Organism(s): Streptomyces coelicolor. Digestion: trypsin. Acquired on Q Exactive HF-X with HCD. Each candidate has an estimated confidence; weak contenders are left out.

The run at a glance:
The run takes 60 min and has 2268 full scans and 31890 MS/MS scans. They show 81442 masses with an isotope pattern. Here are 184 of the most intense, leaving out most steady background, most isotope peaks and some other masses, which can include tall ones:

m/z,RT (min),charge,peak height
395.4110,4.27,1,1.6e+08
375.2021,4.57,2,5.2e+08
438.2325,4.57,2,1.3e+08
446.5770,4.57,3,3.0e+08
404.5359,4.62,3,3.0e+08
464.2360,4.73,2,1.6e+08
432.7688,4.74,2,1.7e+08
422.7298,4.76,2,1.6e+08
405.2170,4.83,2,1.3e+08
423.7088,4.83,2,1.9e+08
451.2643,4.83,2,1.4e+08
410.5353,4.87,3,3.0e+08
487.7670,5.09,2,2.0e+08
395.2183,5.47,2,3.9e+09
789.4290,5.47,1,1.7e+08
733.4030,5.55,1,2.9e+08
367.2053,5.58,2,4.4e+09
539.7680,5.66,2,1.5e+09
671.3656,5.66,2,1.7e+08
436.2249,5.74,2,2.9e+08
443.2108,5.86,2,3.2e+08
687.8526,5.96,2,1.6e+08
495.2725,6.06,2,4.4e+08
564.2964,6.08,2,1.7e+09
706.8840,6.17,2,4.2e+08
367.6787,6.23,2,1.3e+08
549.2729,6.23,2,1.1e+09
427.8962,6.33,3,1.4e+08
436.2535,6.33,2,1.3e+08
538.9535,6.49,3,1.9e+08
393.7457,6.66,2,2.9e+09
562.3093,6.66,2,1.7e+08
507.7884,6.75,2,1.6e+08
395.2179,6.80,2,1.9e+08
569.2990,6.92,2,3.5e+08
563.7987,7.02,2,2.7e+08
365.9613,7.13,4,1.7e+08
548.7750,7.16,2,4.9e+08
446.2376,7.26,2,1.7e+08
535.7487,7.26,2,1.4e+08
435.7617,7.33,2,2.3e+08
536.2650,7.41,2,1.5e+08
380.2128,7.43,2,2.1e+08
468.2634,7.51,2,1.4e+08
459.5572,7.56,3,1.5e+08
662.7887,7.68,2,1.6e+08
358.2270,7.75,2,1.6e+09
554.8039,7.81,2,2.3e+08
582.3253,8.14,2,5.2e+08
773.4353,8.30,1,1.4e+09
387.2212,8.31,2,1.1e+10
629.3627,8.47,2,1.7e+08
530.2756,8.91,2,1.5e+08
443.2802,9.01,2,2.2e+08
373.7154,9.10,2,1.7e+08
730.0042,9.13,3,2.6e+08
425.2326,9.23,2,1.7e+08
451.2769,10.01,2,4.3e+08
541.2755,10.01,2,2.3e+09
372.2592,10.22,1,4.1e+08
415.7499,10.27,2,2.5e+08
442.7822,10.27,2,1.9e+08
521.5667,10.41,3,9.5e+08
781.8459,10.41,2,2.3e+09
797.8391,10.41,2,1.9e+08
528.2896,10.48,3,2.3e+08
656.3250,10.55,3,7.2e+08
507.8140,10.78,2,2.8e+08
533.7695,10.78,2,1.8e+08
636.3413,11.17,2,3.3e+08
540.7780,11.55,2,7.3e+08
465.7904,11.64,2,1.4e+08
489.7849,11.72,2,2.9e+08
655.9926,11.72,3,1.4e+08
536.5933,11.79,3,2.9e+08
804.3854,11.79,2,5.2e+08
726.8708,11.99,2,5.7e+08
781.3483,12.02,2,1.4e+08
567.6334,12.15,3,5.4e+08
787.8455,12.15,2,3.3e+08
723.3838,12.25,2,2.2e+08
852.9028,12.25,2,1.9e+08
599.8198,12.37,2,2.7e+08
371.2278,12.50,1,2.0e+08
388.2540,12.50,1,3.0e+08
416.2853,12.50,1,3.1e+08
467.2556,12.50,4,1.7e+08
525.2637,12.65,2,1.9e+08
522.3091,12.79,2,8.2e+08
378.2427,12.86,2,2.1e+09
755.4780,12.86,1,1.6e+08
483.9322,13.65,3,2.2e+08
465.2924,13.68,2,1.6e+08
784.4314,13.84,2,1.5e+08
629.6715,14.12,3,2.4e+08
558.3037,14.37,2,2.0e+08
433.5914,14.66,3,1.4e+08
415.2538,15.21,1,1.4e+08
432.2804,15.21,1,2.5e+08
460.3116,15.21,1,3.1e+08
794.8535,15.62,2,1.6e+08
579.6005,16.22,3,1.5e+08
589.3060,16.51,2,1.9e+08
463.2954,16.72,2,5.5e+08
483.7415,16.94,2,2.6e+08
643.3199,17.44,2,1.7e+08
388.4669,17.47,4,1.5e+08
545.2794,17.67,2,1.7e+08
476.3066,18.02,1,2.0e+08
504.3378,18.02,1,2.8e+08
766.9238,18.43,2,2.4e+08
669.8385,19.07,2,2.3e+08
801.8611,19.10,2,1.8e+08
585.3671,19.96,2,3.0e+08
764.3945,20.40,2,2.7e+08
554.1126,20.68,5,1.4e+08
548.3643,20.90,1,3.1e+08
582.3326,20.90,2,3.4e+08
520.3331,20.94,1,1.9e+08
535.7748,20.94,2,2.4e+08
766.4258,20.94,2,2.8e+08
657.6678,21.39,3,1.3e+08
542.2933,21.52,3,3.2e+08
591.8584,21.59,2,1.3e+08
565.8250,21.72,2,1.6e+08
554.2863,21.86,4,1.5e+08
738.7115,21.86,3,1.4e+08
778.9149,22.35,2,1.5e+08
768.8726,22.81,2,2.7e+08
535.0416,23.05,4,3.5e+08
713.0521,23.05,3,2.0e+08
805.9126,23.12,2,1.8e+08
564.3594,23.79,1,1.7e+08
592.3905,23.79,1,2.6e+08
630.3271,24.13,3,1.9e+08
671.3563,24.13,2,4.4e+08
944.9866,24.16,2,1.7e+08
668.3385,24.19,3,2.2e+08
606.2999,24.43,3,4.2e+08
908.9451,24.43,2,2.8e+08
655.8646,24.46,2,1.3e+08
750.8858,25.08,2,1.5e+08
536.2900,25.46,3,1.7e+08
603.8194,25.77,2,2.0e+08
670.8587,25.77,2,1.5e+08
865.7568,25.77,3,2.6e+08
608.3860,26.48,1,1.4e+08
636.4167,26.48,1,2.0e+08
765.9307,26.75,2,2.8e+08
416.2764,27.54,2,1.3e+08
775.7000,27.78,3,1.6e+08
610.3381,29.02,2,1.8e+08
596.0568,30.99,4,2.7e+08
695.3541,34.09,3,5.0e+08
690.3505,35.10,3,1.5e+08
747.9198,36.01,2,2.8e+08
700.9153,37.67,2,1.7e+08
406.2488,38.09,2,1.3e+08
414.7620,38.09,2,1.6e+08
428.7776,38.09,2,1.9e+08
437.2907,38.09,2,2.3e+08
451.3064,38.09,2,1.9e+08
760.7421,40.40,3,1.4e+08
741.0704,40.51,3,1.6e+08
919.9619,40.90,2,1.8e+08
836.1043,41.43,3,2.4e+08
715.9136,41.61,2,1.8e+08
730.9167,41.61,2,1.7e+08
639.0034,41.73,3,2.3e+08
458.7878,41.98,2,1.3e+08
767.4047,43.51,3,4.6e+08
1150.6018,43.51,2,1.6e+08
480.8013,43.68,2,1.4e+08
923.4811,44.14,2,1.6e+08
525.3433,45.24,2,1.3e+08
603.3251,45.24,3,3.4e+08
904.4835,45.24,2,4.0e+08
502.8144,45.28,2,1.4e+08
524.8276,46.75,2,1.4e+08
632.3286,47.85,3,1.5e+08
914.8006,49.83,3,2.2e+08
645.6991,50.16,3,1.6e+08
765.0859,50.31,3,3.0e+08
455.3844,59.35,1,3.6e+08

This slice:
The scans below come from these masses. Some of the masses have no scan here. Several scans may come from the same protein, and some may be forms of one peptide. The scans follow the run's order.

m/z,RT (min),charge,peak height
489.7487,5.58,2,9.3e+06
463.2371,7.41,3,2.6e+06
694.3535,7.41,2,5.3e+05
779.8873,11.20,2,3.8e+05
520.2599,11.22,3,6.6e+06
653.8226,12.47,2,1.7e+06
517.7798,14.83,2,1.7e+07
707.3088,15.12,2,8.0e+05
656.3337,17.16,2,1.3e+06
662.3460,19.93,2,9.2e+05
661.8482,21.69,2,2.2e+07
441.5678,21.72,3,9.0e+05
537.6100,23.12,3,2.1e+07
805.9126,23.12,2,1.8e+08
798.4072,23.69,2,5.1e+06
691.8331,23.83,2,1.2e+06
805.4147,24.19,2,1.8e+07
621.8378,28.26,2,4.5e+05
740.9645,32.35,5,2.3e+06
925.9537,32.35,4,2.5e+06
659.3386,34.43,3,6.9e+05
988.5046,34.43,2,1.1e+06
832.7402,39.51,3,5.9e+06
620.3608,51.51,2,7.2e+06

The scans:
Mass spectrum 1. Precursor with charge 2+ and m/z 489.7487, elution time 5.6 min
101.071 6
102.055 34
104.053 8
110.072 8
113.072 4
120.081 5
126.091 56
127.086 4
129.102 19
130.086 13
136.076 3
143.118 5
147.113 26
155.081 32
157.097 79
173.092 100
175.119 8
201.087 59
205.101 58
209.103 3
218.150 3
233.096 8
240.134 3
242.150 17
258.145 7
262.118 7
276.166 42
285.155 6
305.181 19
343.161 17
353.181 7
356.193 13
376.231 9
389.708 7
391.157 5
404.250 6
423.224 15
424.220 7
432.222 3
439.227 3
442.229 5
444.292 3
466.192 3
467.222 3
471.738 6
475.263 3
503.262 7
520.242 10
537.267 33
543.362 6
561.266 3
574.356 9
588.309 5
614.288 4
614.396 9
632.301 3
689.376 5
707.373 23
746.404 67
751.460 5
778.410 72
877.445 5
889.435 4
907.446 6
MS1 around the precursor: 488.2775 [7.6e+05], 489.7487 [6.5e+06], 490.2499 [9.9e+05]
Marked peaks:
147.113  y(1) +K
423.224  y(3) +FE
537.267  y(4) +N
707.373  y(5) +K[Acetyl]
778.410  y(6) +A
389.708  y(6)^2+
907.446  y(7) +E
201.087  b(2) +AE
442.229  b(4) +AK[Acetyl]
129.102  y(1)-18
130.086  y(1)-17
258.145  y(2)-18
520.242  y(4)-17
889.435  y(7)-18
424.220  b(4)-18
173.092  a(2)
356.193  internal-AK[Acetyl]N
432.222  internal-K[Acetyl]NF
503.262  internal-AK[Acetyl]NF
561.266  internal-K[Acetyl]NFE
102.055  imm. E
120.081  imm. F
126.091  imm. K(ac)-17
143.118  imm. K(ac)
Candidate peptides:
1) AEAK[Acetyl]NFEK (0.99)
Source protein: Secreted protein (SCO4472, Q9F2R7)

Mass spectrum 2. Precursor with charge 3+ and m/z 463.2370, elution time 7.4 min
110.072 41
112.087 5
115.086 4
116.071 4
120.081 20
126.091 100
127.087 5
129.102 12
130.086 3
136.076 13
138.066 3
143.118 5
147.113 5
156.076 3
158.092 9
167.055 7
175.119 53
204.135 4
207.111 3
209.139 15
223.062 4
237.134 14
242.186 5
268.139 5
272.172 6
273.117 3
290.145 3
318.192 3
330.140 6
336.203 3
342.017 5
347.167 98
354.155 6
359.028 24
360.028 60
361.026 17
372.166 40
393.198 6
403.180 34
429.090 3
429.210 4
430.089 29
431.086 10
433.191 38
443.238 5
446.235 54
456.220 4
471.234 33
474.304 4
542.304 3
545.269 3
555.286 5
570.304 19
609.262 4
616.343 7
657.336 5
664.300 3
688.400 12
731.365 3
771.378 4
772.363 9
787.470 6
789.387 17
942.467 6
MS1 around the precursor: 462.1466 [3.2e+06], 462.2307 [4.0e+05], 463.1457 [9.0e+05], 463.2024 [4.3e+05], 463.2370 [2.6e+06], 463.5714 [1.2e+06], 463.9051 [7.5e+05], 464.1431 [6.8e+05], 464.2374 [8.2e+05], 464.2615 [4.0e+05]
Marked peaks:
175.119  y(1) +R
290.145  y(2) +D
347.167  y(3) +G
446.235  y(4) +V
616.343  y(5) +K[Acetyl]
731.365  y(6) +D
372.166  b(3) +AYH
471.234  b(4) +V
570.304  b(5) +V
657.336  b(6) +S
772.363  b(7) +D
942.467  b(8) +K[Acetyl]
158.092  y(1)-17
273.117  y(2)-17
330.140  y(3)-17
429.210  y(4)-17
354.155  b(3)-18
207.111  a(2)
443.238  a(4)
209.139  internal-HV-28
237.134  internal-HV
336.203  internal-HVV
110.072  imm. H
112.087  imm. R-17
126.091  imm. K(ac)-17
136.076  imm. Y
143.118  imm. K(ac)
Candidate peptides:
1) AYHVVSDK[Acetyl]VGDR (0.99)
Source protein: Secreted protein (SCO2461, Q9L085)

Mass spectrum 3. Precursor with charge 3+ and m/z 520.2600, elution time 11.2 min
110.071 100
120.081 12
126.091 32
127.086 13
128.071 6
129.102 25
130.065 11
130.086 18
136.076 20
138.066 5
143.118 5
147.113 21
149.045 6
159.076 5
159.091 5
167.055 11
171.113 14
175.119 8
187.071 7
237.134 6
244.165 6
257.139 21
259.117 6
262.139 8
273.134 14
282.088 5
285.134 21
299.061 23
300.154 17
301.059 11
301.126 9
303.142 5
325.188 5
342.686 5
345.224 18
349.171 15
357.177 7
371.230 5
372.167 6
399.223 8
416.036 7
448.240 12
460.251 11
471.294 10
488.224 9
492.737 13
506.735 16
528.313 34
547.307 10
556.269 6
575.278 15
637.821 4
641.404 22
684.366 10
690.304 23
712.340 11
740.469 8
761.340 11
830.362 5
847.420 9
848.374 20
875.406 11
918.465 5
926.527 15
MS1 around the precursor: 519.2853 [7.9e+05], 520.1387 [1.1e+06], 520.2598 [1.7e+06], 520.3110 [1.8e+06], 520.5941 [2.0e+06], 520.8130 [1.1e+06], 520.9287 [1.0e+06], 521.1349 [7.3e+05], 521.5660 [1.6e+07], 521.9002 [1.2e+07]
Marked peaks:
147.113  y(1) +K
262.139  y(2) +D
349.171  y(3) +S
448.240  y(4) +V
547.307  y(5) +V
684.366  y(6) +H
342.686  y(6)^2+
918.465  y(8) +AY
637.821  y(11)^2+ +ADK[Acetyl]
285.134  b(2) +HF
712.340  b(6)
875.406  b(7) +Y
506.735  b(8)^2+ +H
556.269  b(9)^2+ +V
129.102  y(1)-18
130.086  y(1)-17
257.139  a(2)
357.177  internal-ADK[Acetyl]
372.167  internal-AYH
110.071  imm. H
120.081  imm. F
126.091  imm. K(ac)-17
136.076  imm. Y
143.118  imm. K(ac)
Candidate peptides:
1) HFADK[Acetyl]AYHVVSDK (0.99)
Source protein: Secreted protein (SCO2461, Q9L085)

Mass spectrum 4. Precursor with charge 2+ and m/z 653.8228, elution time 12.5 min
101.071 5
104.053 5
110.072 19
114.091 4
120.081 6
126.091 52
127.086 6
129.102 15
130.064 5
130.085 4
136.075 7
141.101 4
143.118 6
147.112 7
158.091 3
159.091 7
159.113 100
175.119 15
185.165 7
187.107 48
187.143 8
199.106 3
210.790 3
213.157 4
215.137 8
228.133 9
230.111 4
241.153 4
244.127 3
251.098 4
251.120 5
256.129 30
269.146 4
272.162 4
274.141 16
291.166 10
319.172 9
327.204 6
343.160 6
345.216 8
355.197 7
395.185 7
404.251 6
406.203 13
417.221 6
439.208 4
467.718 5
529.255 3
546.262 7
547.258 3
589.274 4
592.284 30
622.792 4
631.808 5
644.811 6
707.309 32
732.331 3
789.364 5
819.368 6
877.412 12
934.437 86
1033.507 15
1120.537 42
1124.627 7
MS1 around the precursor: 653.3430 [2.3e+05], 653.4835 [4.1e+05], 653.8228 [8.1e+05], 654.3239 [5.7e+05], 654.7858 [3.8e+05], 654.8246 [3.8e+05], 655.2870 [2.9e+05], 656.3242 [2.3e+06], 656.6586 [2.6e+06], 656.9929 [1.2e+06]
Marked peaks:
175.119  y(1) +R
319.172  y(3) +GS
406.203  y(4) +S
592.284  y(5) +W
707.309  y(6) +D
877.412  y(7) +K[Acetyl]
439.208  y(7)^2+
934.437  y(8) +G
467.718  y(8)^2+
1033.507  y(9) +V
1120.537  y(10) +S
187.107  b(2) +SV
274.141  b(3) +S
158.091  y(1)-17
256.129  b(3)-18
355.197  b(4)-18
159.113  a(2)
644.811  precursor-18^2+
228.133  internal-GK[Acetyl]
244.127  internal-SVG
327.204  internal-VGK[Acetyl]
343.160  internal-GK[Acetyl]D
126.091  imm. K(ac)-17
143.118  imm. K(ac)
159.091  imm. W
Candidate peptides:
1) SVSVGK[Acetyl]DWSGSR (0.99)
Source protein: DUF3052 domain-containing protein (SCO2370, Q9KY20)

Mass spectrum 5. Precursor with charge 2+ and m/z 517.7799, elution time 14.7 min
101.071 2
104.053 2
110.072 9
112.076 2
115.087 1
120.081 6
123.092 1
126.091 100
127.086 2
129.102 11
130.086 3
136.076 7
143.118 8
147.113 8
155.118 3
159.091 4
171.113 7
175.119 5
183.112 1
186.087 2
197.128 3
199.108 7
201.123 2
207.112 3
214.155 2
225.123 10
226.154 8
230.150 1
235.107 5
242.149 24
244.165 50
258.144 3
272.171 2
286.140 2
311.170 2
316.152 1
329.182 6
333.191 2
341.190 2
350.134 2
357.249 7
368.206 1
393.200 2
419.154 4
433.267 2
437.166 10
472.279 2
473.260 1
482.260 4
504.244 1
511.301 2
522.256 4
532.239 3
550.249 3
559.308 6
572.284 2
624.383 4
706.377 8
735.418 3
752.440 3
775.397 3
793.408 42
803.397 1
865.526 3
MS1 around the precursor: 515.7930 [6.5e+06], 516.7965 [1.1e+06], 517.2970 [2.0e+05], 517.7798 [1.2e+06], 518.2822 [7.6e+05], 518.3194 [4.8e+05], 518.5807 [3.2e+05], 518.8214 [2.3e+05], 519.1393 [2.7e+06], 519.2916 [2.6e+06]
Marked peaks:
147.113  y(1) +K
244.165  y(2) +P
357.249  y(3) +L
472.279  y(4) +D
559.308  y(5) +S
706.377  y(6) +F
793.408  y(7) +S
482.260  y(8)^2+ +K[Acetyl]
242.149  b(2) +AK[Acetyl]
329.182  b(3) +S
129.102  y(1)-18
130.086  y(1)-17
226.154  y(2)-18
775.397  y(7)-18
473.260  y(8)-18^2+
225.123  b(2)-17
311.170  b(3)-18
214.155  a(2)
207.112  internal-SF-28
230.150  internal-K[Acetyl]S-28
235.107  internal-SF
258.144  internal-K[Acetyl]S
316.152  internal-SDL
350.134  internal-FSD
437.166  internal-SFSD
120.081  imm. F
126.091  imm. K(ac)-17
143.118  imm. K(ac)
Candidate peptides:
1) AK[Acetyl]SFSDLPK (0.99)
Source protein: Adenylosuccinate synthetase (purA, Q9X8P6)

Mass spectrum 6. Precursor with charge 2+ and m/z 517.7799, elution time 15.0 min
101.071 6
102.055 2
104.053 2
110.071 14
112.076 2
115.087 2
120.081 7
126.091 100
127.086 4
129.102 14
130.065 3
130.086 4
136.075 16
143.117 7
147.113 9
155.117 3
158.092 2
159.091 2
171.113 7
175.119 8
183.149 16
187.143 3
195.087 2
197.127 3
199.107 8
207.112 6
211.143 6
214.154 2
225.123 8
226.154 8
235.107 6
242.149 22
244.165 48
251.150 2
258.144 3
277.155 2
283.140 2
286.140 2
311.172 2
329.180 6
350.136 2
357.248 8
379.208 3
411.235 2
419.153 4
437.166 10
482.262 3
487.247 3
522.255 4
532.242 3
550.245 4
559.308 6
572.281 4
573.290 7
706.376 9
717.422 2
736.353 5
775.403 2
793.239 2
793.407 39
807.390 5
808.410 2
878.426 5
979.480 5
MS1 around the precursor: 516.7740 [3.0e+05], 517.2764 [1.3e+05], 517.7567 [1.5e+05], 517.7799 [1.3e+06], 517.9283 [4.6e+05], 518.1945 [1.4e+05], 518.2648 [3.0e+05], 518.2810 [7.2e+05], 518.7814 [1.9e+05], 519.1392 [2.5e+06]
The same precursor as scan 5 and at about the same time. Shared peaks include scan 5's b(3), y(1), y(2), y(3), y(5), y(6), y(7) and y(8)^2+.
Marked peaks:
147.113  y(1) +K
244.165  y(2) +P
357.248  y(3) +L
559.308  y(5) +SD
706.376  y(6) +F
793.407  y(7) +S
482.262  y(8)^2+ +K[Acetyl]
242.149  b(2) +AK[Acetyl]
329.180  b(3) +S
129.102  y(1)-18
130.086  y(1)-17
226.154  y(2)-18
775.403  y(7)-18
225.123  b(2)-17
311.172  b(3)-18
214.154  a(2)
350.136  internal-FSD
437.166  internal-SFSD
120.081  imm. F
126.091  imm. K(ac)-17
143.117  imm. K(ac)
Candidate peptides:
1) AK[Acetyl]SFSDLPK (0.99)
Source protein: Adenylosuccinate synthetase (purA, Q9X8P6)

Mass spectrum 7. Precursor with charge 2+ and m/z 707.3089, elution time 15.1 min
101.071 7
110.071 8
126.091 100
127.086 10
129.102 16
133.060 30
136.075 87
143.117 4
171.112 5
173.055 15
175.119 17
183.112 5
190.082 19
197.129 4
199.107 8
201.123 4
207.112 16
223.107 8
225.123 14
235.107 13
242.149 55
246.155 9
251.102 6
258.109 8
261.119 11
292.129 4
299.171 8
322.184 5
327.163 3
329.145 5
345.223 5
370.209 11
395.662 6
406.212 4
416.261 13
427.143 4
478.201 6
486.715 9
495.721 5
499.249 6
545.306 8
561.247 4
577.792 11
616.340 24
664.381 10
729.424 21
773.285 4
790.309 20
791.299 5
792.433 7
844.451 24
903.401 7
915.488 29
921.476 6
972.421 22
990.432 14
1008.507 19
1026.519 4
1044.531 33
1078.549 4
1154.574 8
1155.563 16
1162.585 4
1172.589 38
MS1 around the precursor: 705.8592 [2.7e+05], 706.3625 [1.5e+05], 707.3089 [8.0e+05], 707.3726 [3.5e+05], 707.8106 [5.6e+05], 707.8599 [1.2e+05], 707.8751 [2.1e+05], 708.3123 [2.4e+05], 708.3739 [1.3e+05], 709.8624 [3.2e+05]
Marked peaks: none made
Candidate peptides: no reliable match

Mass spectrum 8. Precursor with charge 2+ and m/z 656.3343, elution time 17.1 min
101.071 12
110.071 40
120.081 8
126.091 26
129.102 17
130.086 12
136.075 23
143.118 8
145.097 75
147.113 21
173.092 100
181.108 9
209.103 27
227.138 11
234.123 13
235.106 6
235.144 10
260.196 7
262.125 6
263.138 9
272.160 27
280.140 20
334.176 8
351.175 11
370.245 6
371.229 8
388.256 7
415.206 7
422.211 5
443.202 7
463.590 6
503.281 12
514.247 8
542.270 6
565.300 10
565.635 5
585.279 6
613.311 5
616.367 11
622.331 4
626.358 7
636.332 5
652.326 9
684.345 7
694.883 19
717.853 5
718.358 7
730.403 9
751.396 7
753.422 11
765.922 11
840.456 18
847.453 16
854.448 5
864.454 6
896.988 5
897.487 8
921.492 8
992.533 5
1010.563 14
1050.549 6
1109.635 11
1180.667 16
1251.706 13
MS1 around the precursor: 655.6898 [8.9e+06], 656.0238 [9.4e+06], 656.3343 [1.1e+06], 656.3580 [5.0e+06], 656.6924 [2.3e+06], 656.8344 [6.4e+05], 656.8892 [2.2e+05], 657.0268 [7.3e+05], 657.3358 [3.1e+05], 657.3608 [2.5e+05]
Marked peaks:
147.113  y(1) +K
652.326  y(5)
751.396  y(6) +V
921.492  y(7) +K[Acetyl]
1050.549  y(8) +E
129.102  y(1)-18
130.086  y(1)-17
234.123  a(2)
101.071  imm. Q
120.081  imm. F
126.091  imm. K(ac)-17
136.075  imm. Y
143.118  imm. K(ac)
Candidate peptides:
1) NFEK[Acetyl]VYQDVK (0.90)
Source protein: Secreted protein (SCO4472, Q9F2R7)

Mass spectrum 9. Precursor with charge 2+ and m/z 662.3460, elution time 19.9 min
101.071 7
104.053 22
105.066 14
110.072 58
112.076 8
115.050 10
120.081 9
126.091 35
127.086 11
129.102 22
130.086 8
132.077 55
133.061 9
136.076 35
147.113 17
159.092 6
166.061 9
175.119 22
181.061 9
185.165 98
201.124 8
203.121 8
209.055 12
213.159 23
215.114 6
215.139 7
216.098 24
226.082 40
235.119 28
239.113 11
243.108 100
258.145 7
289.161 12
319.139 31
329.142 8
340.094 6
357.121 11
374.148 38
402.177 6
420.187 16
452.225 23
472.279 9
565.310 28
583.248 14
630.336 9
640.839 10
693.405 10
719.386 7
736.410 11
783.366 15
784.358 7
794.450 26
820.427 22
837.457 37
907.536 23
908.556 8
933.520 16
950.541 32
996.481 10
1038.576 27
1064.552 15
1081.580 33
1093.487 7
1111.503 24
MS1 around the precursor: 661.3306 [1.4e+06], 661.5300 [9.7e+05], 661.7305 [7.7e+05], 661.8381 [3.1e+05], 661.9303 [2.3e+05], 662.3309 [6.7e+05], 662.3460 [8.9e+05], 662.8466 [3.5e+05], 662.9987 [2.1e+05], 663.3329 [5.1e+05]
Marked peaks:
175.119  y(1) +R
289.161  y(2) +N
452.225  y(3) +Y
565.310  y(4) +L
736.410  y(5) +K[Carbamyl]
837.457  y(6) +T
950.541  y(7) +L
1081.580  y(8) +M
243.108  b(2) +NQ
374.148  b(3) +M
719.386  y(5)-17
820.427  y(6)-17
933.520  y(7)-17
1064.552  y(8)-17
226.082  b(2)-17
357.121  b(3)-17
215.114  a(2)
101.071  imm. Q
104.053  imm. M
136.076  imm. Y
Candidate peptides:
1) NQMLTK[Carbamyl]LYNR (0.90)
Source protein: Adenylosuccinate synthetase (purA, Q9X8P6)

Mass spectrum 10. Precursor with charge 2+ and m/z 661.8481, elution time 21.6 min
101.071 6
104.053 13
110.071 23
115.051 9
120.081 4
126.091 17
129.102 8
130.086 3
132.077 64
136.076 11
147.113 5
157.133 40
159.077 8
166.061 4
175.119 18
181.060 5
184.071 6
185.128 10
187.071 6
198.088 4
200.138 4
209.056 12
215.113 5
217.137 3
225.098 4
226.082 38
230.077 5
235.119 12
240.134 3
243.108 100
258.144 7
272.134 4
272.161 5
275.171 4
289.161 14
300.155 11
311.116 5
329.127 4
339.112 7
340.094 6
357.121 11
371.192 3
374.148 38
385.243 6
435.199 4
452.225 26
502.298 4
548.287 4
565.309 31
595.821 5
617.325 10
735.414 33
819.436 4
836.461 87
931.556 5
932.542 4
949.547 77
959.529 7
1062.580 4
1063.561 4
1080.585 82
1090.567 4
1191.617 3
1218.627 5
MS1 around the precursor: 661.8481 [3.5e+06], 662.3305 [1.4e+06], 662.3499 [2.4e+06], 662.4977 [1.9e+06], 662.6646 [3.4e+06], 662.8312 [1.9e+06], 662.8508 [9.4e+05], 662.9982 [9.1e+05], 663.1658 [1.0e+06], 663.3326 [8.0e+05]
Compared with scan 9, this peptide measures about 1.00 Da lighter. Recurring here: scan 9's b(2), b(3), y(1), y(2), y(3) and y(4). Moved by the same mass: that scan's y(5) to 735.414, y(6) to 836.461, y(7) to 949.547, y(8) to 1080.585.
Marked peaks:
175.119  y(1) +R
289.161  y(2) +N
452.225  y(3) +Y
565.309  y(4) +L
735.414  y(5) +K[Acetyl]
836.461  y(6) +T
949.547  y(7) +L
1080.585  y(8) +M
243.108  b(2) +NQ
374.148  b(3) +M
272.134  y(2)-17
435.199  y(3)-17
548.287  y(4)-17
819.436  y(6)-17
1062.580  y(8)-18
1063.561  y(8)-17
1191.617  y(9)-17
595.821  y(9)-18^2+
225.098  b(2)-18
226.082  b(2)-17
357.121  b(3)-17
215.113  a(2)
272.161  internal-TK[Acetyl]
385.243  internal-LTK[Acetyl]
101.071  imm. Q
104.053  imm. M
126.091  imm. K(ac)-17
136.076  imm. Y
Candidate peptides:
1) NQMLTK[Acetyl]LYNR (0.99)
Source protein: Adenylosuccinate synthetase (purA, Q9X8P6)

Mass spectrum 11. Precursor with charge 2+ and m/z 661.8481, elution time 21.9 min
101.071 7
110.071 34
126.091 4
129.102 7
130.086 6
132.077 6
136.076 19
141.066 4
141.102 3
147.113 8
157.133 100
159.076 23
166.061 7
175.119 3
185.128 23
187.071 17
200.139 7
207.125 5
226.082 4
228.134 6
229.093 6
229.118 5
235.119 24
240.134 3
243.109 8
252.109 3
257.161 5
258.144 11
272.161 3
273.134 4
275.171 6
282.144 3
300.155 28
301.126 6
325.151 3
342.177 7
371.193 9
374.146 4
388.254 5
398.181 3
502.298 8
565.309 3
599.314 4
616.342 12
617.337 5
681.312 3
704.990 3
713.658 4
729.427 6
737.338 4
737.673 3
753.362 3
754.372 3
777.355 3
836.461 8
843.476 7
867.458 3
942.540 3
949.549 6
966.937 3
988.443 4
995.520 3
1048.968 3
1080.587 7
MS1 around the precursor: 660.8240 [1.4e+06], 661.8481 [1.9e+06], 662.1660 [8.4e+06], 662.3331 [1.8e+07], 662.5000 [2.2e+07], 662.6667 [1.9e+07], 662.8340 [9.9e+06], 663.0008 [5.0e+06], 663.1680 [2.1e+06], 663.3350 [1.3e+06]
The same precursor as scan 10 and at about the same time. Shared peaks include scan 10's b(2), b(3), y(1), y(4), y(6), y(7) and y(8).
Marked peaks:
175.119  y(1) +R
565.309  y(4) +LYN
836.461  y(6) +TK[Acetyl]
949.549  y(7) +L
1080.587  y(8) +M
243.109  b(2) +NQ
374.146  b(3) +M
226.082  b(2)-17
101.071  imm. Q
126.091  imm. K(ac)-17
136.076  imm. Y
Candidate peptides:
1) NQMLTK[Acetyl]LYNR (0.90)
Source protein: Adenylosuccinate synthetase (purA, Q9X8P6)

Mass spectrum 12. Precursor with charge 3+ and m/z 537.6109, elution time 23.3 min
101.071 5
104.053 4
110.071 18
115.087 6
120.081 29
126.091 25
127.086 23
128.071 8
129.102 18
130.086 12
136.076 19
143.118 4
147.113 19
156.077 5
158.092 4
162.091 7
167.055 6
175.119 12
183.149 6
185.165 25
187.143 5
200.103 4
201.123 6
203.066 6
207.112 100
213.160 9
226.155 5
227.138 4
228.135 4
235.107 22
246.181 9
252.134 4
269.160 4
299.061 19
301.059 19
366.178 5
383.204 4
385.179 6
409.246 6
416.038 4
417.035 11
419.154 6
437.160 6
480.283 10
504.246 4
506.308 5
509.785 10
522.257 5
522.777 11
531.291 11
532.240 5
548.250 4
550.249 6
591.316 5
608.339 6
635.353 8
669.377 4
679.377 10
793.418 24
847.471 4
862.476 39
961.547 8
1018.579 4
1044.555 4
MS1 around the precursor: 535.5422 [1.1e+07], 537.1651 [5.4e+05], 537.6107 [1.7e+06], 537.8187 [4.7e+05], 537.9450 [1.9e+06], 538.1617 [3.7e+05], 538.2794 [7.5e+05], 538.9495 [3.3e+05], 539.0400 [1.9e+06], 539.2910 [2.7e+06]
Marked peaks:
147.113  y(1) +K
246.181  y(2) +V
409.246  y(3) +Y
480.283  y(4) +A
608.339  y(5) +Q
679.377  y(6) +A
793.418  y(7) +N
235.107  b(2) +SF
550.249  b(5) +SDL
129.102  y(1)-18
130.086  y(1)-17
591.316  y(5)-17
419.154  b(4)-18
532.240  b(5)-18
207.112  a(2)
522.257  a(5)
200.103  internal-AQ
203.066  internal-SD
385.179  internal-NAQA
101.071  imm. Q
120.081  imm. F
126.091  imm. K(ac)-17
136.076  imm. Y
143.118  imm. K(ac)
Candidate peptides:
1) SFSDLPK[Acetyl]NAQAYVK as its M+1 isotope (0.98)
Source protein: Adenylosuccinate synthetase (purA, Q9X8P6)

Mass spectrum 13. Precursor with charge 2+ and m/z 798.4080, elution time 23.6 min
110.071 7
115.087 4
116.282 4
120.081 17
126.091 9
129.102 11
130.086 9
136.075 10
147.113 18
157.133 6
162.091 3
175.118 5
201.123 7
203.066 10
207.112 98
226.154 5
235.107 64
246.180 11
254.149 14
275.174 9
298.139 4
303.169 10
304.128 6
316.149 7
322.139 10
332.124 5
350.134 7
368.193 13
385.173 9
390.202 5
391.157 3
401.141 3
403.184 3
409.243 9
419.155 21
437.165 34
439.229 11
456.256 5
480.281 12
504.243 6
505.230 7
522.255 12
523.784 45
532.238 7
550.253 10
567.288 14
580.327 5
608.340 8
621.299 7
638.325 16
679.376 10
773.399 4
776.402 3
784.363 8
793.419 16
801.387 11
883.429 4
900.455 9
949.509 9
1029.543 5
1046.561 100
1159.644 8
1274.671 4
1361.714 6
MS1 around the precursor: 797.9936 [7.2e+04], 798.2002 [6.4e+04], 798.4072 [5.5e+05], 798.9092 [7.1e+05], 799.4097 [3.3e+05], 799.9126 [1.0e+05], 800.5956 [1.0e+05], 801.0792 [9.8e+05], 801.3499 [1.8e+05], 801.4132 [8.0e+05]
Marked peaks:
147.113  y(1) +K
246.180  y(2) +V
409.243  y(3) +Y
480.281  y(4) +A
608.340  y(5) +Q
679.376  y(6) +A
793.419  y(7) +N
949.509  y(8) +K[Formyl]
1046.561  y(9) +P
523.784  y(9)^2+
1159.644  y(10) +L
580.327  y(10)^2+
1274.671  y(11) +D
1361.714  y(12) +S
235.107  b(2) +SF
322.139  b(3) +S
437.165  b(4) +D
550.253  b(5) +L
129.102  y(1)-18
130.086  y(1)-17
1029.543  y(9)-17
304.128  b(3)-18
419.155  b(4)-18
532.238  b(5)-18
207.112  a(2)
522.255  a(5)
203.066  internal-SD
226.154  internal-PK[Formyl]-28
254.149  internal-PK[Formyl]
298.139  internal-SDL-18
316.149  internal-SDL
332.124  internal-FSD-18
350.134  internal-FSD
368.193  internal-PK[Formyl]N
439.229  internal-PK[Formyl]NA
567.288  internal-PK[Formyl]NAQ
638.325  internal-PK[Formyl]NAQA
120.081  imm. F
136.075  imm. Y
Candidate peptides:
1) SFSDLPK[Formyl]NAQAYVK (0.90)
Source protein: Adenylosuccinate synthetase (purA, Q9X8P6)

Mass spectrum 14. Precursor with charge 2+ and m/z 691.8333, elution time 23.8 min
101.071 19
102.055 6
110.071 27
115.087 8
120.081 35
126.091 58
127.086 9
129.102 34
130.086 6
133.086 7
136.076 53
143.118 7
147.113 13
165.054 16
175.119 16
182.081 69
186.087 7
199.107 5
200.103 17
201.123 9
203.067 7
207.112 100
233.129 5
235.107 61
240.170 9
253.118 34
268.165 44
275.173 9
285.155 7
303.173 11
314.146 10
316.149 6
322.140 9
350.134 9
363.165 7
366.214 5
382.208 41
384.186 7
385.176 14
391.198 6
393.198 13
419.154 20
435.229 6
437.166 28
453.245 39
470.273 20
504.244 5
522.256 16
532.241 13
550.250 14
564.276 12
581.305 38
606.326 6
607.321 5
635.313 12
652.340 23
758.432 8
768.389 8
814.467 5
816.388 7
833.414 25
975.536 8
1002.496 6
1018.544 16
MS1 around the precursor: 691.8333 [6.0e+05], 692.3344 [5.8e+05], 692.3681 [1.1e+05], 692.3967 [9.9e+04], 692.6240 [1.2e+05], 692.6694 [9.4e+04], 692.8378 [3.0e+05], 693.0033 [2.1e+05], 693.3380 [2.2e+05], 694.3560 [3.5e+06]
Compared with scan 13, this peptide measures about 213.15 Da lighter. Shared peaks include that scan's b(2), b(3), b(4) and b(5). Shifted by that mass: that scan's y(9) to 833.414 (y(7) here).
Marked peaks:
182.081  y(1) +Y
253.118  y(2) +A
833.414  y(7)
235.107  b(2) +SF
322.140  b(3) +S
437.166  b(4) +D
550.250  b(5) +L
1002.496  b(9)
363.165  y(3)-18
816.388  y(7)-17
522.256  y(9)-18^2+
419.154  b(4)-18
532.241  b(5)-18
207.112  a(2)
186.087  internal-NA
200.103  internal-AQ
203.067  internal-SD
240.170  internal-PK[Acetyl]-28
268.165  internal-PK[Acetyl]
285.155  internal-K[Acetyl]N
314.146  internal-NAQ
316.149  internal-SDL
350.134  internal-FSD
382.208  internal-PK[Acetyl]N
453.245  internal-PK[Acetyl]NA
581.305  internal-PK[Acetyl]NAQ
652.340  internal-PK[Acetyl]NAQA
101.071  imm. Q
120.081  imm. F
126.091  imm. K(ac)-17
136.076  imm. Y
143.118  imm. K(ac)
Candidate peptides:
1) SFSDLPK[Acetyl]NAQAY (0.99)
Source protein: Adenylosuccinate synthetase (purA, Q9X8P6)

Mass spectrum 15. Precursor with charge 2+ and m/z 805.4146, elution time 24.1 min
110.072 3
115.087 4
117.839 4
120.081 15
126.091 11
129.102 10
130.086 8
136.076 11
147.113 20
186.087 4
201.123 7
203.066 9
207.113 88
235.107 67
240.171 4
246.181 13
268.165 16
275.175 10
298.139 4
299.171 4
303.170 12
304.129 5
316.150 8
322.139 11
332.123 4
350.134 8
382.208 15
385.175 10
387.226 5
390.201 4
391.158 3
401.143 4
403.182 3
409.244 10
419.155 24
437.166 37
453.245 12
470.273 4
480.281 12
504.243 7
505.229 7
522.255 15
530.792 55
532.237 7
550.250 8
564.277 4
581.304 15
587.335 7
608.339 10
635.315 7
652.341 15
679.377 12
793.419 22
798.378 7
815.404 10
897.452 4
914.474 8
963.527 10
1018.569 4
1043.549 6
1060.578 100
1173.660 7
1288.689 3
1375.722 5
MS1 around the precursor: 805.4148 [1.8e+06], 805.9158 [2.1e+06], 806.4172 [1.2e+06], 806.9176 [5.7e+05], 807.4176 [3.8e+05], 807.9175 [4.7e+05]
Compared with scan 14, the neutral mass is about 227.16 Da heavier. The peaks in common include that scan's b(2), b(3), b(4) and b(5). Shifted by that mass: scan 14's y(1) to 409.244 (y(3) here), y(2) to 480.281 (y(4) here), y(7) to 1060.578 (y(9) here).
Marked peaks:
147.113  y(1) +K
246.181  y(2) +V
409.244  y(3) +Y
480.281  y(4) +A
608.339  y(5) +Q
679.377  y(6) +A
793.419  y(7) +N
963.527  y(8) +K[Acetyl]
1060.578  y(9) +P
530.792  y(9)^2+
1173.660  y(10) +L
587.335  y(10)^2+
1288.689  y(11) +D
1375.722  y(12) +S
235.107  b(2) +SF
322.139  b(3) +S
437.166  b(4) +D
550.250  b(5) +L
129.102  y(1)-18
130.086  y(1)-17
1043.549  y(9)-17
304.129  b(3)-18
419.155  b(4)-18
532.237  b(5)-18
207.113  a(2)
522.255  a(5)
186.087  internal-NA
203.066  internal-SD
240.171  internal-PK[Acetyl]-28
268.165  internal-PK[Acetyl]
298.139  internal-SDL-18
316.150  internal-SDL
332.123  internal-FSD-18
350.134  internal-FSD
382.208  internal-PK[Acetyl]N
453.245  internal-PK[Acetyl]NA
581.304  internal-PK[Acetyl]NAQ
652.341  internal-PK[Acetyl]NAQA
120.081  imm. F
126.091  imm. K(ac)-17
136.076  imm. Y
Candidate peptides:
1) SFSDLPK[Acetyl]NAQAYVK (0.99)
Source protein: Adenylosuccinate synthetase (purA, Q9X8P6)

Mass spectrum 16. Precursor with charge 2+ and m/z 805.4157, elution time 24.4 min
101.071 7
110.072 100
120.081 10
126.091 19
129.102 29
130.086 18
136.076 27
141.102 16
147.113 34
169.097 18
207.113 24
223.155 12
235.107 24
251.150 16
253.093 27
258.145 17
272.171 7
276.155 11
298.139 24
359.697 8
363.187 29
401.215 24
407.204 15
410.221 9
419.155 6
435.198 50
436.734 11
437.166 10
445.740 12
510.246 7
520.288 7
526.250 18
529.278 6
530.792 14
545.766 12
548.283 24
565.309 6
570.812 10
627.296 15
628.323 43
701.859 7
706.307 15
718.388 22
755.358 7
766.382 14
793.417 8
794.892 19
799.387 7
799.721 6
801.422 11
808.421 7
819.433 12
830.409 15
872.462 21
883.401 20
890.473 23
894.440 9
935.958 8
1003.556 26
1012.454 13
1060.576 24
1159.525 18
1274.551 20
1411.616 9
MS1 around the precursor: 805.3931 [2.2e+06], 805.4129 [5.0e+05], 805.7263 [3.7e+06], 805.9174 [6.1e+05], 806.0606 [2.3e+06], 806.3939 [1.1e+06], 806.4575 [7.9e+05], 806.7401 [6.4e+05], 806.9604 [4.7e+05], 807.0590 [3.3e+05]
Same precursor as scan 15 and at about the same time. Recurring here: scan 15's b(2), b(4), y(1), y(7), y(9) and y(9)^2+.
Marked peaks:
147.113  y(1) +K
793.417  y(7)
1060.576  y(9) +PK[Acetyl]
530.792  y(9)^2+
235.107  b(2) +SF
437.166  b(4) +SD
129.102  y(1)-18
130.086  y(1)-17
419.155  b(4)-18
207.113  a(2)
101.071  imm. Q
120.081  imm. F
126.091  imm. K(ac)-17
136.076  imm. Y
Candidate peptides:
1) SFSDLPK[Acetyl]NAQAYVK (0.90)
Source protein: Adenylosuccinate synthetase (purA, Q9X8P6)

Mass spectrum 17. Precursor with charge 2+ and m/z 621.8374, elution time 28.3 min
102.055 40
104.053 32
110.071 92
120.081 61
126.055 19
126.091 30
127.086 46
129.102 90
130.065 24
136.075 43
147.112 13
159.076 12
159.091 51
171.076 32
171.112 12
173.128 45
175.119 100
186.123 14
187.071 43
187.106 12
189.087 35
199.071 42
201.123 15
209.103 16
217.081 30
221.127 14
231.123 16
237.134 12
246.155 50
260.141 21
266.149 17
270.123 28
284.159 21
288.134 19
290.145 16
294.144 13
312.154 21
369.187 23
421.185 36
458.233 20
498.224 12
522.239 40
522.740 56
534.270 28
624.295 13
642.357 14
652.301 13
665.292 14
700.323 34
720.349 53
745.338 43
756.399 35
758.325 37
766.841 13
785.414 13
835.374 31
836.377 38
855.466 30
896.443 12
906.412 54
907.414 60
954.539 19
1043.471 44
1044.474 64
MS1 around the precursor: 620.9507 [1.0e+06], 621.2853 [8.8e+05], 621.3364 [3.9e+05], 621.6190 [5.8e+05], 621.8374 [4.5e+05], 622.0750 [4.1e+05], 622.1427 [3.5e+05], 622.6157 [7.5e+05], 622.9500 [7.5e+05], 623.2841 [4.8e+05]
Marked peaks:
175.119  y(1) +R
246.155  y(2) +A
458.233  y(4) +PD
642.357  y(6) +AL
756.399  y(7) +N
855.466  y(8) +V
954.539  y(9) +V
288.134  b(2) +WT
270.123  b(2)-18
260.141  a(2)
159.091  imm. W
Candidate peptides:
1) WTVVNALPDAR as its M+1 isotope (0.99)
Source protein: Alkyl hydroperoxide reductase E (SCO2369, Q9KY21)

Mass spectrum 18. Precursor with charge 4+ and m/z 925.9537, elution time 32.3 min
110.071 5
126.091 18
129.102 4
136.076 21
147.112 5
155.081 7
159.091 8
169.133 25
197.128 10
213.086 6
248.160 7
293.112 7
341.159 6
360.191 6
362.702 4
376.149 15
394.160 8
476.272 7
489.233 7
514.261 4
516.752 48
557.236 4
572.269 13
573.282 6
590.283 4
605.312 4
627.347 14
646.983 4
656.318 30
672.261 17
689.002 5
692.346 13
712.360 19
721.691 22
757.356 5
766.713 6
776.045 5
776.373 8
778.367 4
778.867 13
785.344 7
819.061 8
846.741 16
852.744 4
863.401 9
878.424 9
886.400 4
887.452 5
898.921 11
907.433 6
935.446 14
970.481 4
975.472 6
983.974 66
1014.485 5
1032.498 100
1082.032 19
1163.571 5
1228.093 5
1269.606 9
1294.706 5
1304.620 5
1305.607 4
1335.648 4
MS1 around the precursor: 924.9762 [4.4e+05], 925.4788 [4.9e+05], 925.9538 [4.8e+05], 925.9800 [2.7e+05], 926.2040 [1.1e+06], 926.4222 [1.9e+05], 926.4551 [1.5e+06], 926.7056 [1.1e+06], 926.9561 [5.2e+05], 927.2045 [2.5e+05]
Marked peaks:
147.112  y(1) +K
248.160  y(2) +T
476.272  y(4) +DI
605.312  y(5) +E
692.346  y(6) +S
878.424  y(7) +W
935.446  y(8) +G
1032.498  y(9) +P
516.752  y(9)^2+
514.261  b(4)
627.347  b(5) +L
362.702  b(6)^2+ +P
1304.620  b(11)
863.401  b(14)^2+ +FHH
898.921  b(15)^2+ +A
983.974  b(16)^2+ +K[Acetyl]
656.318  b(16)^3+
1082.032  b(18)^2+ +PV
721.691  b(18)^3+
1163.571  b(19)^2+ +Y
776.045  b(19)^3+
1228.093  b(20)^2+ +E
819.061  b(20)^3+
852.744  b(21)^3+ +T
129.102  y(1)-18
1014.485  y(9)-18
1269.606  b(21)-18^2+
155.081  internal-PG
169.133  internal-PV-28
197.128  internal-PV
293.112  internal-YE
341.159  internal-PGW
360.191  internal-PVY
376.149  internal-YET-18
394.160  internal-YET
489.233  internal-PVYE
557.236  internal-PGWSE
590.283  internal-PVYET
672.261  internal-PGWSED
110.071  imm. H
126.091  imm. K(ac)-17
136.076  imm. Y
159.091  imm. W
776.373  b(19)^3+ 13C
Candidate peptides:
1) RVEELPYSQSDFHHAK[Acetyl]PVYETLPGWSEDITK (0.99)
Source protein: Adenylosuccinate synthetase (purA, Q9X8P6)

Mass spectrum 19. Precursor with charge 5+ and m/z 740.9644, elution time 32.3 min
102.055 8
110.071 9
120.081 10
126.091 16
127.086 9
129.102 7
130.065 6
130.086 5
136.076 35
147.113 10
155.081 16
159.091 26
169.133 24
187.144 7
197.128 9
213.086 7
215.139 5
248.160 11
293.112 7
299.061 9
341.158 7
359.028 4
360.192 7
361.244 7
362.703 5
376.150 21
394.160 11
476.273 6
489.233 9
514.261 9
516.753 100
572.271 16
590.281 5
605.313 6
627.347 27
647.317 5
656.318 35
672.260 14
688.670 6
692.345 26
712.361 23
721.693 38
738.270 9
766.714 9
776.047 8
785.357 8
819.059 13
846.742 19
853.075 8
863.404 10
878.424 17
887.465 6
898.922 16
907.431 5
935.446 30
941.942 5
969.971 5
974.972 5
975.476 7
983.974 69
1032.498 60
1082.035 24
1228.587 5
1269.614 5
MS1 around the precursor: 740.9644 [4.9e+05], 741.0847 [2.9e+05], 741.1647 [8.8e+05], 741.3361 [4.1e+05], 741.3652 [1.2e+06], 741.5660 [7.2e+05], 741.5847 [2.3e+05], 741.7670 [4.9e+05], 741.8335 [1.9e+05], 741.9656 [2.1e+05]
The same neutral mass as scan 18, at another charge and at about the same time. Recurring here: that scan's y(2), y(4), y(5), y(6), y(7), y(8), y(9) and y(9)^2+.
Marked peaks:
147.113  y(1) +K
248.160  y(2) +T
361.244  y(3) +I
476.273  y(4) +D
605.313  y(5) +E
692.345  y(6) +S
878.424  y(7) +W
935.446  y(8) +G
1032.498  y(9) +P
516.753  y(9)^2+
514.261  b(4)
627.347  b(5) +L
362.703  b(6)^2+ +P
887.465  b(7) +Y
863.404  b(14)^2+
898.922  b(15)^2+ +A
983.974  b(16)^2+ +K[Acetyl]
656.318  b(16)^3+
688.670  b(17)^3+ +P
1082.035  b(18)^2+ +V
721.693  b(18)^3+
776.047  b(19)^3+ +Y
819.059  b(20)^3+ +E
129.102  y(1)-18
130.086  y(1)-17
120.081  b(2)-17^2+
974.972  b(16)-18^2+
1269.614  b(21)-18^2+
127.086  internal-PG-28
155.081  internal-PG
169.133  internal-PV-28
187.144  internal-TL-28
197.128  internal-PV
215.139  internal-TL
293.112  internal-YE
341.158  internal-PGW
360.192  internal-PVY
376.150  internal-YET-18
394.160  internal-YET
489.233  internal-PVYE
590.281  internal-PVYET
672.260  internal-PGWSED
102.055  imm. E
110.071  imm. H
126.091  imm. K(ac)-17
136.076  imm. Y
159.091  imm. W
975.476  b(16)-18^2+ 13C
Candidate peptides:
1) RVEELPYSQSDFHHAK[Acetyl]PVYETLPGWSEDITK (0.99)
Source protein: Adenylosuccinate synthetase (purA, Q9X8P6)

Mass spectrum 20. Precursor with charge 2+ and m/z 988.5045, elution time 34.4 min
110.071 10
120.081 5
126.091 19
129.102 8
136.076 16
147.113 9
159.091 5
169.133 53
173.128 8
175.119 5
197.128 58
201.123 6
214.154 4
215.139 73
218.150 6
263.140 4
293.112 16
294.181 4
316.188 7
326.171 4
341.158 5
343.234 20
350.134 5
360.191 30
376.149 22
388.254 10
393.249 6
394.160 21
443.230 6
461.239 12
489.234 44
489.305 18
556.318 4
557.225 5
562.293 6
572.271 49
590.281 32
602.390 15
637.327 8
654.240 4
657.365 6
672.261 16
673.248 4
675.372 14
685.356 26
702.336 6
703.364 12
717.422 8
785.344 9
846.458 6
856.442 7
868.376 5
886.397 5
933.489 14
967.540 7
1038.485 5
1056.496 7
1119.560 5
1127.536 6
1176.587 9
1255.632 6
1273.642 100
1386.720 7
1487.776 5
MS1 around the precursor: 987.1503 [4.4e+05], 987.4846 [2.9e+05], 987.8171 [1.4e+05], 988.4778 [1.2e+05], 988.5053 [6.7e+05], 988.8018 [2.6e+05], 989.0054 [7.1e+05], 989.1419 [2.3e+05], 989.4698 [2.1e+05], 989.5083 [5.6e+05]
Marked peaks:
147.113  y(1) +K
218.150  y(2) +A
388.254  y(3) +K[Acetyl]
489.305  y(4) +T
602.390  y(5) +I
717.422  y(6) +D
846.458  y(7) +E
933.489  y(8) +S
1119.560  y(9) +W
1176.587  y(10) +G
1273.642  y(11) +P
637.327  y(11)^2+
1386.720  y(12) +L
1487.776  y(13) +T
197.128  b(2) +PV
360.191  b(3) +Y
489.234  b(4) +E
590.281  b(5) +T
703.364  b(6) +L
129.102  y(1)-18
201.123  y(2)-17
1255.632  y(11)-18
572.271  b(5)-18
685.356  b(6)-18
169.133  a(2)
461.239  a(4)
675.372  a(6)
215.139  internal-TL
263.140  internal-VY
293.112  internal-YE
341.158  internal-PGW
376.149  internal-YET-18
394.160  internal-YET
672.261  internal-PGWSED
126.091  imm. K(ac)-17
136.076  imm. Y
159.091  imm. W
Candidate peptides:
1) PVYETLPGWSEDITK[Acetyl]AK (0.99)
Source protein: Adenylosuccinate synthetase (purA, Q9X8P6)

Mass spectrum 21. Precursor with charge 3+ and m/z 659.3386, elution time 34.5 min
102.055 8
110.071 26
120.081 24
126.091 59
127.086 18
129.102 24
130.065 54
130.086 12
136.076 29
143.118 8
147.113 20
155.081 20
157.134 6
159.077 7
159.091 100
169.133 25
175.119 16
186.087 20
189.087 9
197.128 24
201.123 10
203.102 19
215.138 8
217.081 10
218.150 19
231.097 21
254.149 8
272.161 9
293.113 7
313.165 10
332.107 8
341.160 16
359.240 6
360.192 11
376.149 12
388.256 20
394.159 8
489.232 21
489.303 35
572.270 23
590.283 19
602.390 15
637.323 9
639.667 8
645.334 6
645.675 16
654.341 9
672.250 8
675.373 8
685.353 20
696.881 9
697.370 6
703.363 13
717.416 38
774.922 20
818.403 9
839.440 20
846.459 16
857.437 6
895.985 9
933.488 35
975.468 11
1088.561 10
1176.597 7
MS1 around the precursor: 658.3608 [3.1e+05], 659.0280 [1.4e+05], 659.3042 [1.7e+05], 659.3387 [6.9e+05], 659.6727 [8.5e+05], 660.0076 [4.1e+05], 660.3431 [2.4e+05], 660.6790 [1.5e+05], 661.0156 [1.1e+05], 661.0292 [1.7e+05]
The same neutral mass as scan 20, at another charge and at about the same time. Recurring here: scan 20's y(3), y(4), y(5), y(6), y(7), y(8), y(10) and y(11)^2+.
Marked peaks:
147.113  y(1) +K
218.150  y(2) +A
388.256  y(3) +K[Acetyl]
489.303  y(4) +T
602.390  y(5) +I
717.416  y(6) +D
846.459  y(7) +E
933.488  y(8) +S
1176.597  y(10) +GW
637.323  y(11)^2+ +P
197.128  b(2) +PV
360.192  b(3) +Y
489.232  b(4) +E
590.283  b(5) +T
703.363  b(6) +L
857.437  b(8) +PG
129.102  y(1)-18
130.086  y(1)-17
201.123  y(2)-17
572.270  b(5)-18
685.353  b(6)-18
839.440  b(8)-18
169.133  a(2)
675.373  a(6)
127.086  internal-PG-28
155.081  internal-PG
189.087  internal-SE-28
203.102  internal-ET-28
215.138  internal-TL
217.081  internal-SE
231.097  internal-ET
254.149  internal-TK[Acetyl]-18
272.161  internal-TK[Acetyl]
293.113  internal-YE
332.107  internal-SED
341.160  internal-PGW
376.149  internal-YET-18
394.159  internal-YET
102.055  imm. E
126.091  imm. K(ac)-17
136.076  imm. Y
143.118  imm. K(ac)
159.091  imm. W
Candidate peptides:
1) PVYETLPGWSEDITK[Acetyl]AK (0.99)
Source protein: Adenylosuccinate synthetase (purA, Q9X8P6)

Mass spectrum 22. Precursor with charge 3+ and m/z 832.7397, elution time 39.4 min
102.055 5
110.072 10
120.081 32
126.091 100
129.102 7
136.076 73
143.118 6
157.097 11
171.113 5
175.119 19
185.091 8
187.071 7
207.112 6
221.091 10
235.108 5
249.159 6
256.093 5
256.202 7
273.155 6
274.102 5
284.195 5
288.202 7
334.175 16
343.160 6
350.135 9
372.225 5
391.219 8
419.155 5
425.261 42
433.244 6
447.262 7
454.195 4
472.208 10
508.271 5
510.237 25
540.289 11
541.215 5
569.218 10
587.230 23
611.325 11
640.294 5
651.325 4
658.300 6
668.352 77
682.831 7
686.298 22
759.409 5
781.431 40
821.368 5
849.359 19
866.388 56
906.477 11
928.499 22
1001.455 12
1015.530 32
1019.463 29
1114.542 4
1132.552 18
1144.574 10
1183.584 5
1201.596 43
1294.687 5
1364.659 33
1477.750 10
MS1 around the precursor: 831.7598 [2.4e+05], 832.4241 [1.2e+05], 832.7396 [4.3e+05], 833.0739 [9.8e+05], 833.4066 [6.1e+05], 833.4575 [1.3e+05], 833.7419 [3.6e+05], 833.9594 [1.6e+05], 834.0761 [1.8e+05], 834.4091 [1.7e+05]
Marked peaks:
175.119  y(1) +R
288.202  y(2) +L
425.261  y(3) +H
540.289  y(4) +D
611.325  y(5) +A
668.352  y(6) +G
781.431  y(7) +L
391.219  y(7)^2+
928.499  y(8) +F
1015.530  y(9) +S
508.271  y(9)^2+
1144.574  y(10) +E
1201.596  y(11) +G
1364.659  y(12) +Y
682.831  y(12)^2+
1477.750  y(13) +I
185.091  b(2) +PS
343.160  b(4) +GT
472.208  b(5) +E
587.230  b(6) +D
686.298  b(7) +V
849.359  b(8) +Y
1019.463  b(9) +K[Acetyl]
510.237  b(9)^2+
1132.552  b(10) +I
651.325  y(6)-17
1183.584  y(11)-18
454.195  b(5)-18
569.218  b(6)-18
1001.455  b(9)-18
1114.542  b(10)-18
157.097  a(2)
658.300  a(7)
821.368  a(8)
171.113  internal-LG
187.071  internal-GE
207.112  internal-SF-28
221.091  internal-YG
235.108  internal-SF
256.093  internal-GES-18
256.202  internal-K[Acetyl]I-28
274.102  internal-GES
284.195  internal-K[Acetyl]I
334.175  internal-YK[Acetyl]
350.135  internal-YGE
433.244  internal-VYK[Acetyl]
447.262  internal-YK[Acetyl]I
102.055  imm. E
110.072  imm. H
120.081  imm. F
126.091  imm. K(ac)-17
136.076  imm. Y
143.118  imm. K(ac)
Candidate peptides:
1) PSGTEDVYK[Acetyl]IYGESFLGADHLR (0.99)
Source protein: Phosphoglucomutase (pgm, Q9L117)

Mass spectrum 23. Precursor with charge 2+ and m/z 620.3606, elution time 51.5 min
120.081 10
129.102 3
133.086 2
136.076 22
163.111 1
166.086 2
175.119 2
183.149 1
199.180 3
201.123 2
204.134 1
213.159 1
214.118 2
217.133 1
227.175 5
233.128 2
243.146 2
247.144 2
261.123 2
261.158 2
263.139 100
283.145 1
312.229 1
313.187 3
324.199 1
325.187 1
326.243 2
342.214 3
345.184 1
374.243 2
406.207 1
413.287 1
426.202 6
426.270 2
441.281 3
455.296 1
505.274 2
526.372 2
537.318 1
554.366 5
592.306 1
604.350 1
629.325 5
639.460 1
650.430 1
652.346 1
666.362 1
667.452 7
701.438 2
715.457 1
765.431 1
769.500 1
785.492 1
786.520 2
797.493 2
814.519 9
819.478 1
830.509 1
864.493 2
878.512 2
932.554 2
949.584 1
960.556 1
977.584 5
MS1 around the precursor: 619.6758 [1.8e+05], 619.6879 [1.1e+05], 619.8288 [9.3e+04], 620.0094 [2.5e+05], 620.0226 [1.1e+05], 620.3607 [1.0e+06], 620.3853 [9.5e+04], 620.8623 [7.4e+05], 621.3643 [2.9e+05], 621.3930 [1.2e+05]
Marked peaks:
166.086  y(1) +F
263.139  y(2) +P
426.202  y(3) +Y
243.146  b(2) +KN
342.214  b(3) +V
441.281  b(4) +V
554.366  b(5) +L
667.452  b(6) +L
814.519  b(7) +F
977.584  b(8) +Y
324.199  b(3)-18
325.187  b(3)-17
650.430  b(6)-17
797.493  b(7)-17
960.556  b(8)-17
413.287  a(4)
526.372  a(5)
639.460  a(6)
786.520  a(7)
949.584  a(8)
199.180  internal-LL-28
213.159  internal-VL
214.118  internal-NV
227.175  internal-LL
233.128  internal-YP-28
261.123  internal-YP
261.158  internal-LF
312.229  internal-VVL
313.187  internal-NVV
326.243  internal-VLL
374.243  internal-LLF
426.270  internal-NVVL
120.081  imm. F
136.076  imm. Y
Candidate peptides:
1) KNVVLLFYPF (0.99)
Source protein: Alkyl hydroperoxide reductase E (SCO2369, Q9KY21)

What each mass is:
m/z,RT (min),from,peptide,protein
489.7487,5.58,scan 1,AEAK[Acetyl]NFEK,Secreted protein (Q9F2R7)
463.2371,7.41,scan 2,AYHVVSDK[Acetyl]VGDR,Secreted protein (Q9L085)
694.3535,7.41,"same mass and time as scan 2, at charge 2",AYHVVSDK[Acetyl]VGDR,Secreted protein (Q9L085)
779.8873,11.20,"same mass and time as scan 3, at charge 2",HFADK[Acetyl]AYHVVSDK,Secreted protein (Q9L085)
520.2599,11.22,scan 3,HFADK[Acetyl]AYHVVSDK,Secreted protein (Q9L085)
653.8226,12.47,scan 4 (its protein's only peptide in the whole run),SVSVGK[Acetyl]DWSGSR,DUF3052 domain-containing protein (Q9KY20) (rests on one peptide)
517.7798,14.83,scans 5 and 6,AK[Acetyl]SFSDLPK,purA
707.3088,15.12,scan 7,unknown,-
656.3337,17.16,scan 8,NFEK[Acetyl]VYQDVK,Secreted protein (Q9F2R7)
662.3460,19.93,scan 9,NQMLTK[Carbamyl]LYNR,purA
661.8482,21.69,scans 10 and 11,NQMLTK[Acetyl]LYNR,purA
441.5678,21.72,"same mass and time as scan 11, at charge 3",NQMLTK[Acetyl]LYNR,purA
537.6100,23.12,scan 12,SFSDLPK[Acetyl]NAQAYVK as its M+1 isotope,purA
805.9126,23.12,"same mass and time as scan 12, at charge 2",SFSDLPK[Acetyl]NAQAYVK as its M+1 isotope,purA
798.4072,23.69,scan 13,SFSDLPK[Formyl]NAQAYVK,purA
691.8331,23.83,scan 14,SFSDLPK[Acetyl]NAQAY,purA
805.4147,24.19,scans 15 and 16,SFSDLPK[Acetyl]NAQAYVK,purA
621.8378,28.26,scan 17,WTVVNALPDAR as its M+1 isotope,Alkyl hydroperoxide reductase E (Q9KY21)
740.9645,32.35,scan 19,RVEELPYSQSDFHHAK[Acetyl]PVYETLPGWSEDITK,purA
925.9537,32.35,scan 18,RVEELPYSQSDFHHAK[Acetyl]PVYETLPGWSEDITK,purA
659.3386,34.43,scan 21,PVYETLPGWSEDITK[Acetyl]AK,purA
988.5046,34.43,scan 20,PVYETLPGWSEDITK[Acetyl]AK,purA
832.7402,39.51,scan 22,PSGTEDVYK[Acetyl]IYGESFLGADHLR,pgm
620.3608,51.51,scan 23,KNVVLLFYPF,Alkyl hydroperoxide reductase E (Q9KY21)

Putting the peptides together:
- Scans 1 and 8: 2 peptides of Secreted protein (SCO4472, Q9F2R7). These scans cover residues 119-132 of its 223 residues.
- Scans 2 and 3: 2 peptides of Secreted protein (SCO2461, Q9L085). These scans cover residues 62-78 of its 108 residues.
- Scans 5, 6, 9, 10, 11, 12, 13, 14, 15, 16, 18, 19, 20 and 21: 6 peptides of Adenylosuccinate synthetase (purA, Q9X8P6). These scans cover residues 168-177 and 352-398 of its 427 residues.
- Scans 17 and 23: 2 peptides of Alkyl hydroperoxide reductase E (SCO2369, Q9KY21). These scans cover residues 31-40 and 130-140 of its 152 residues.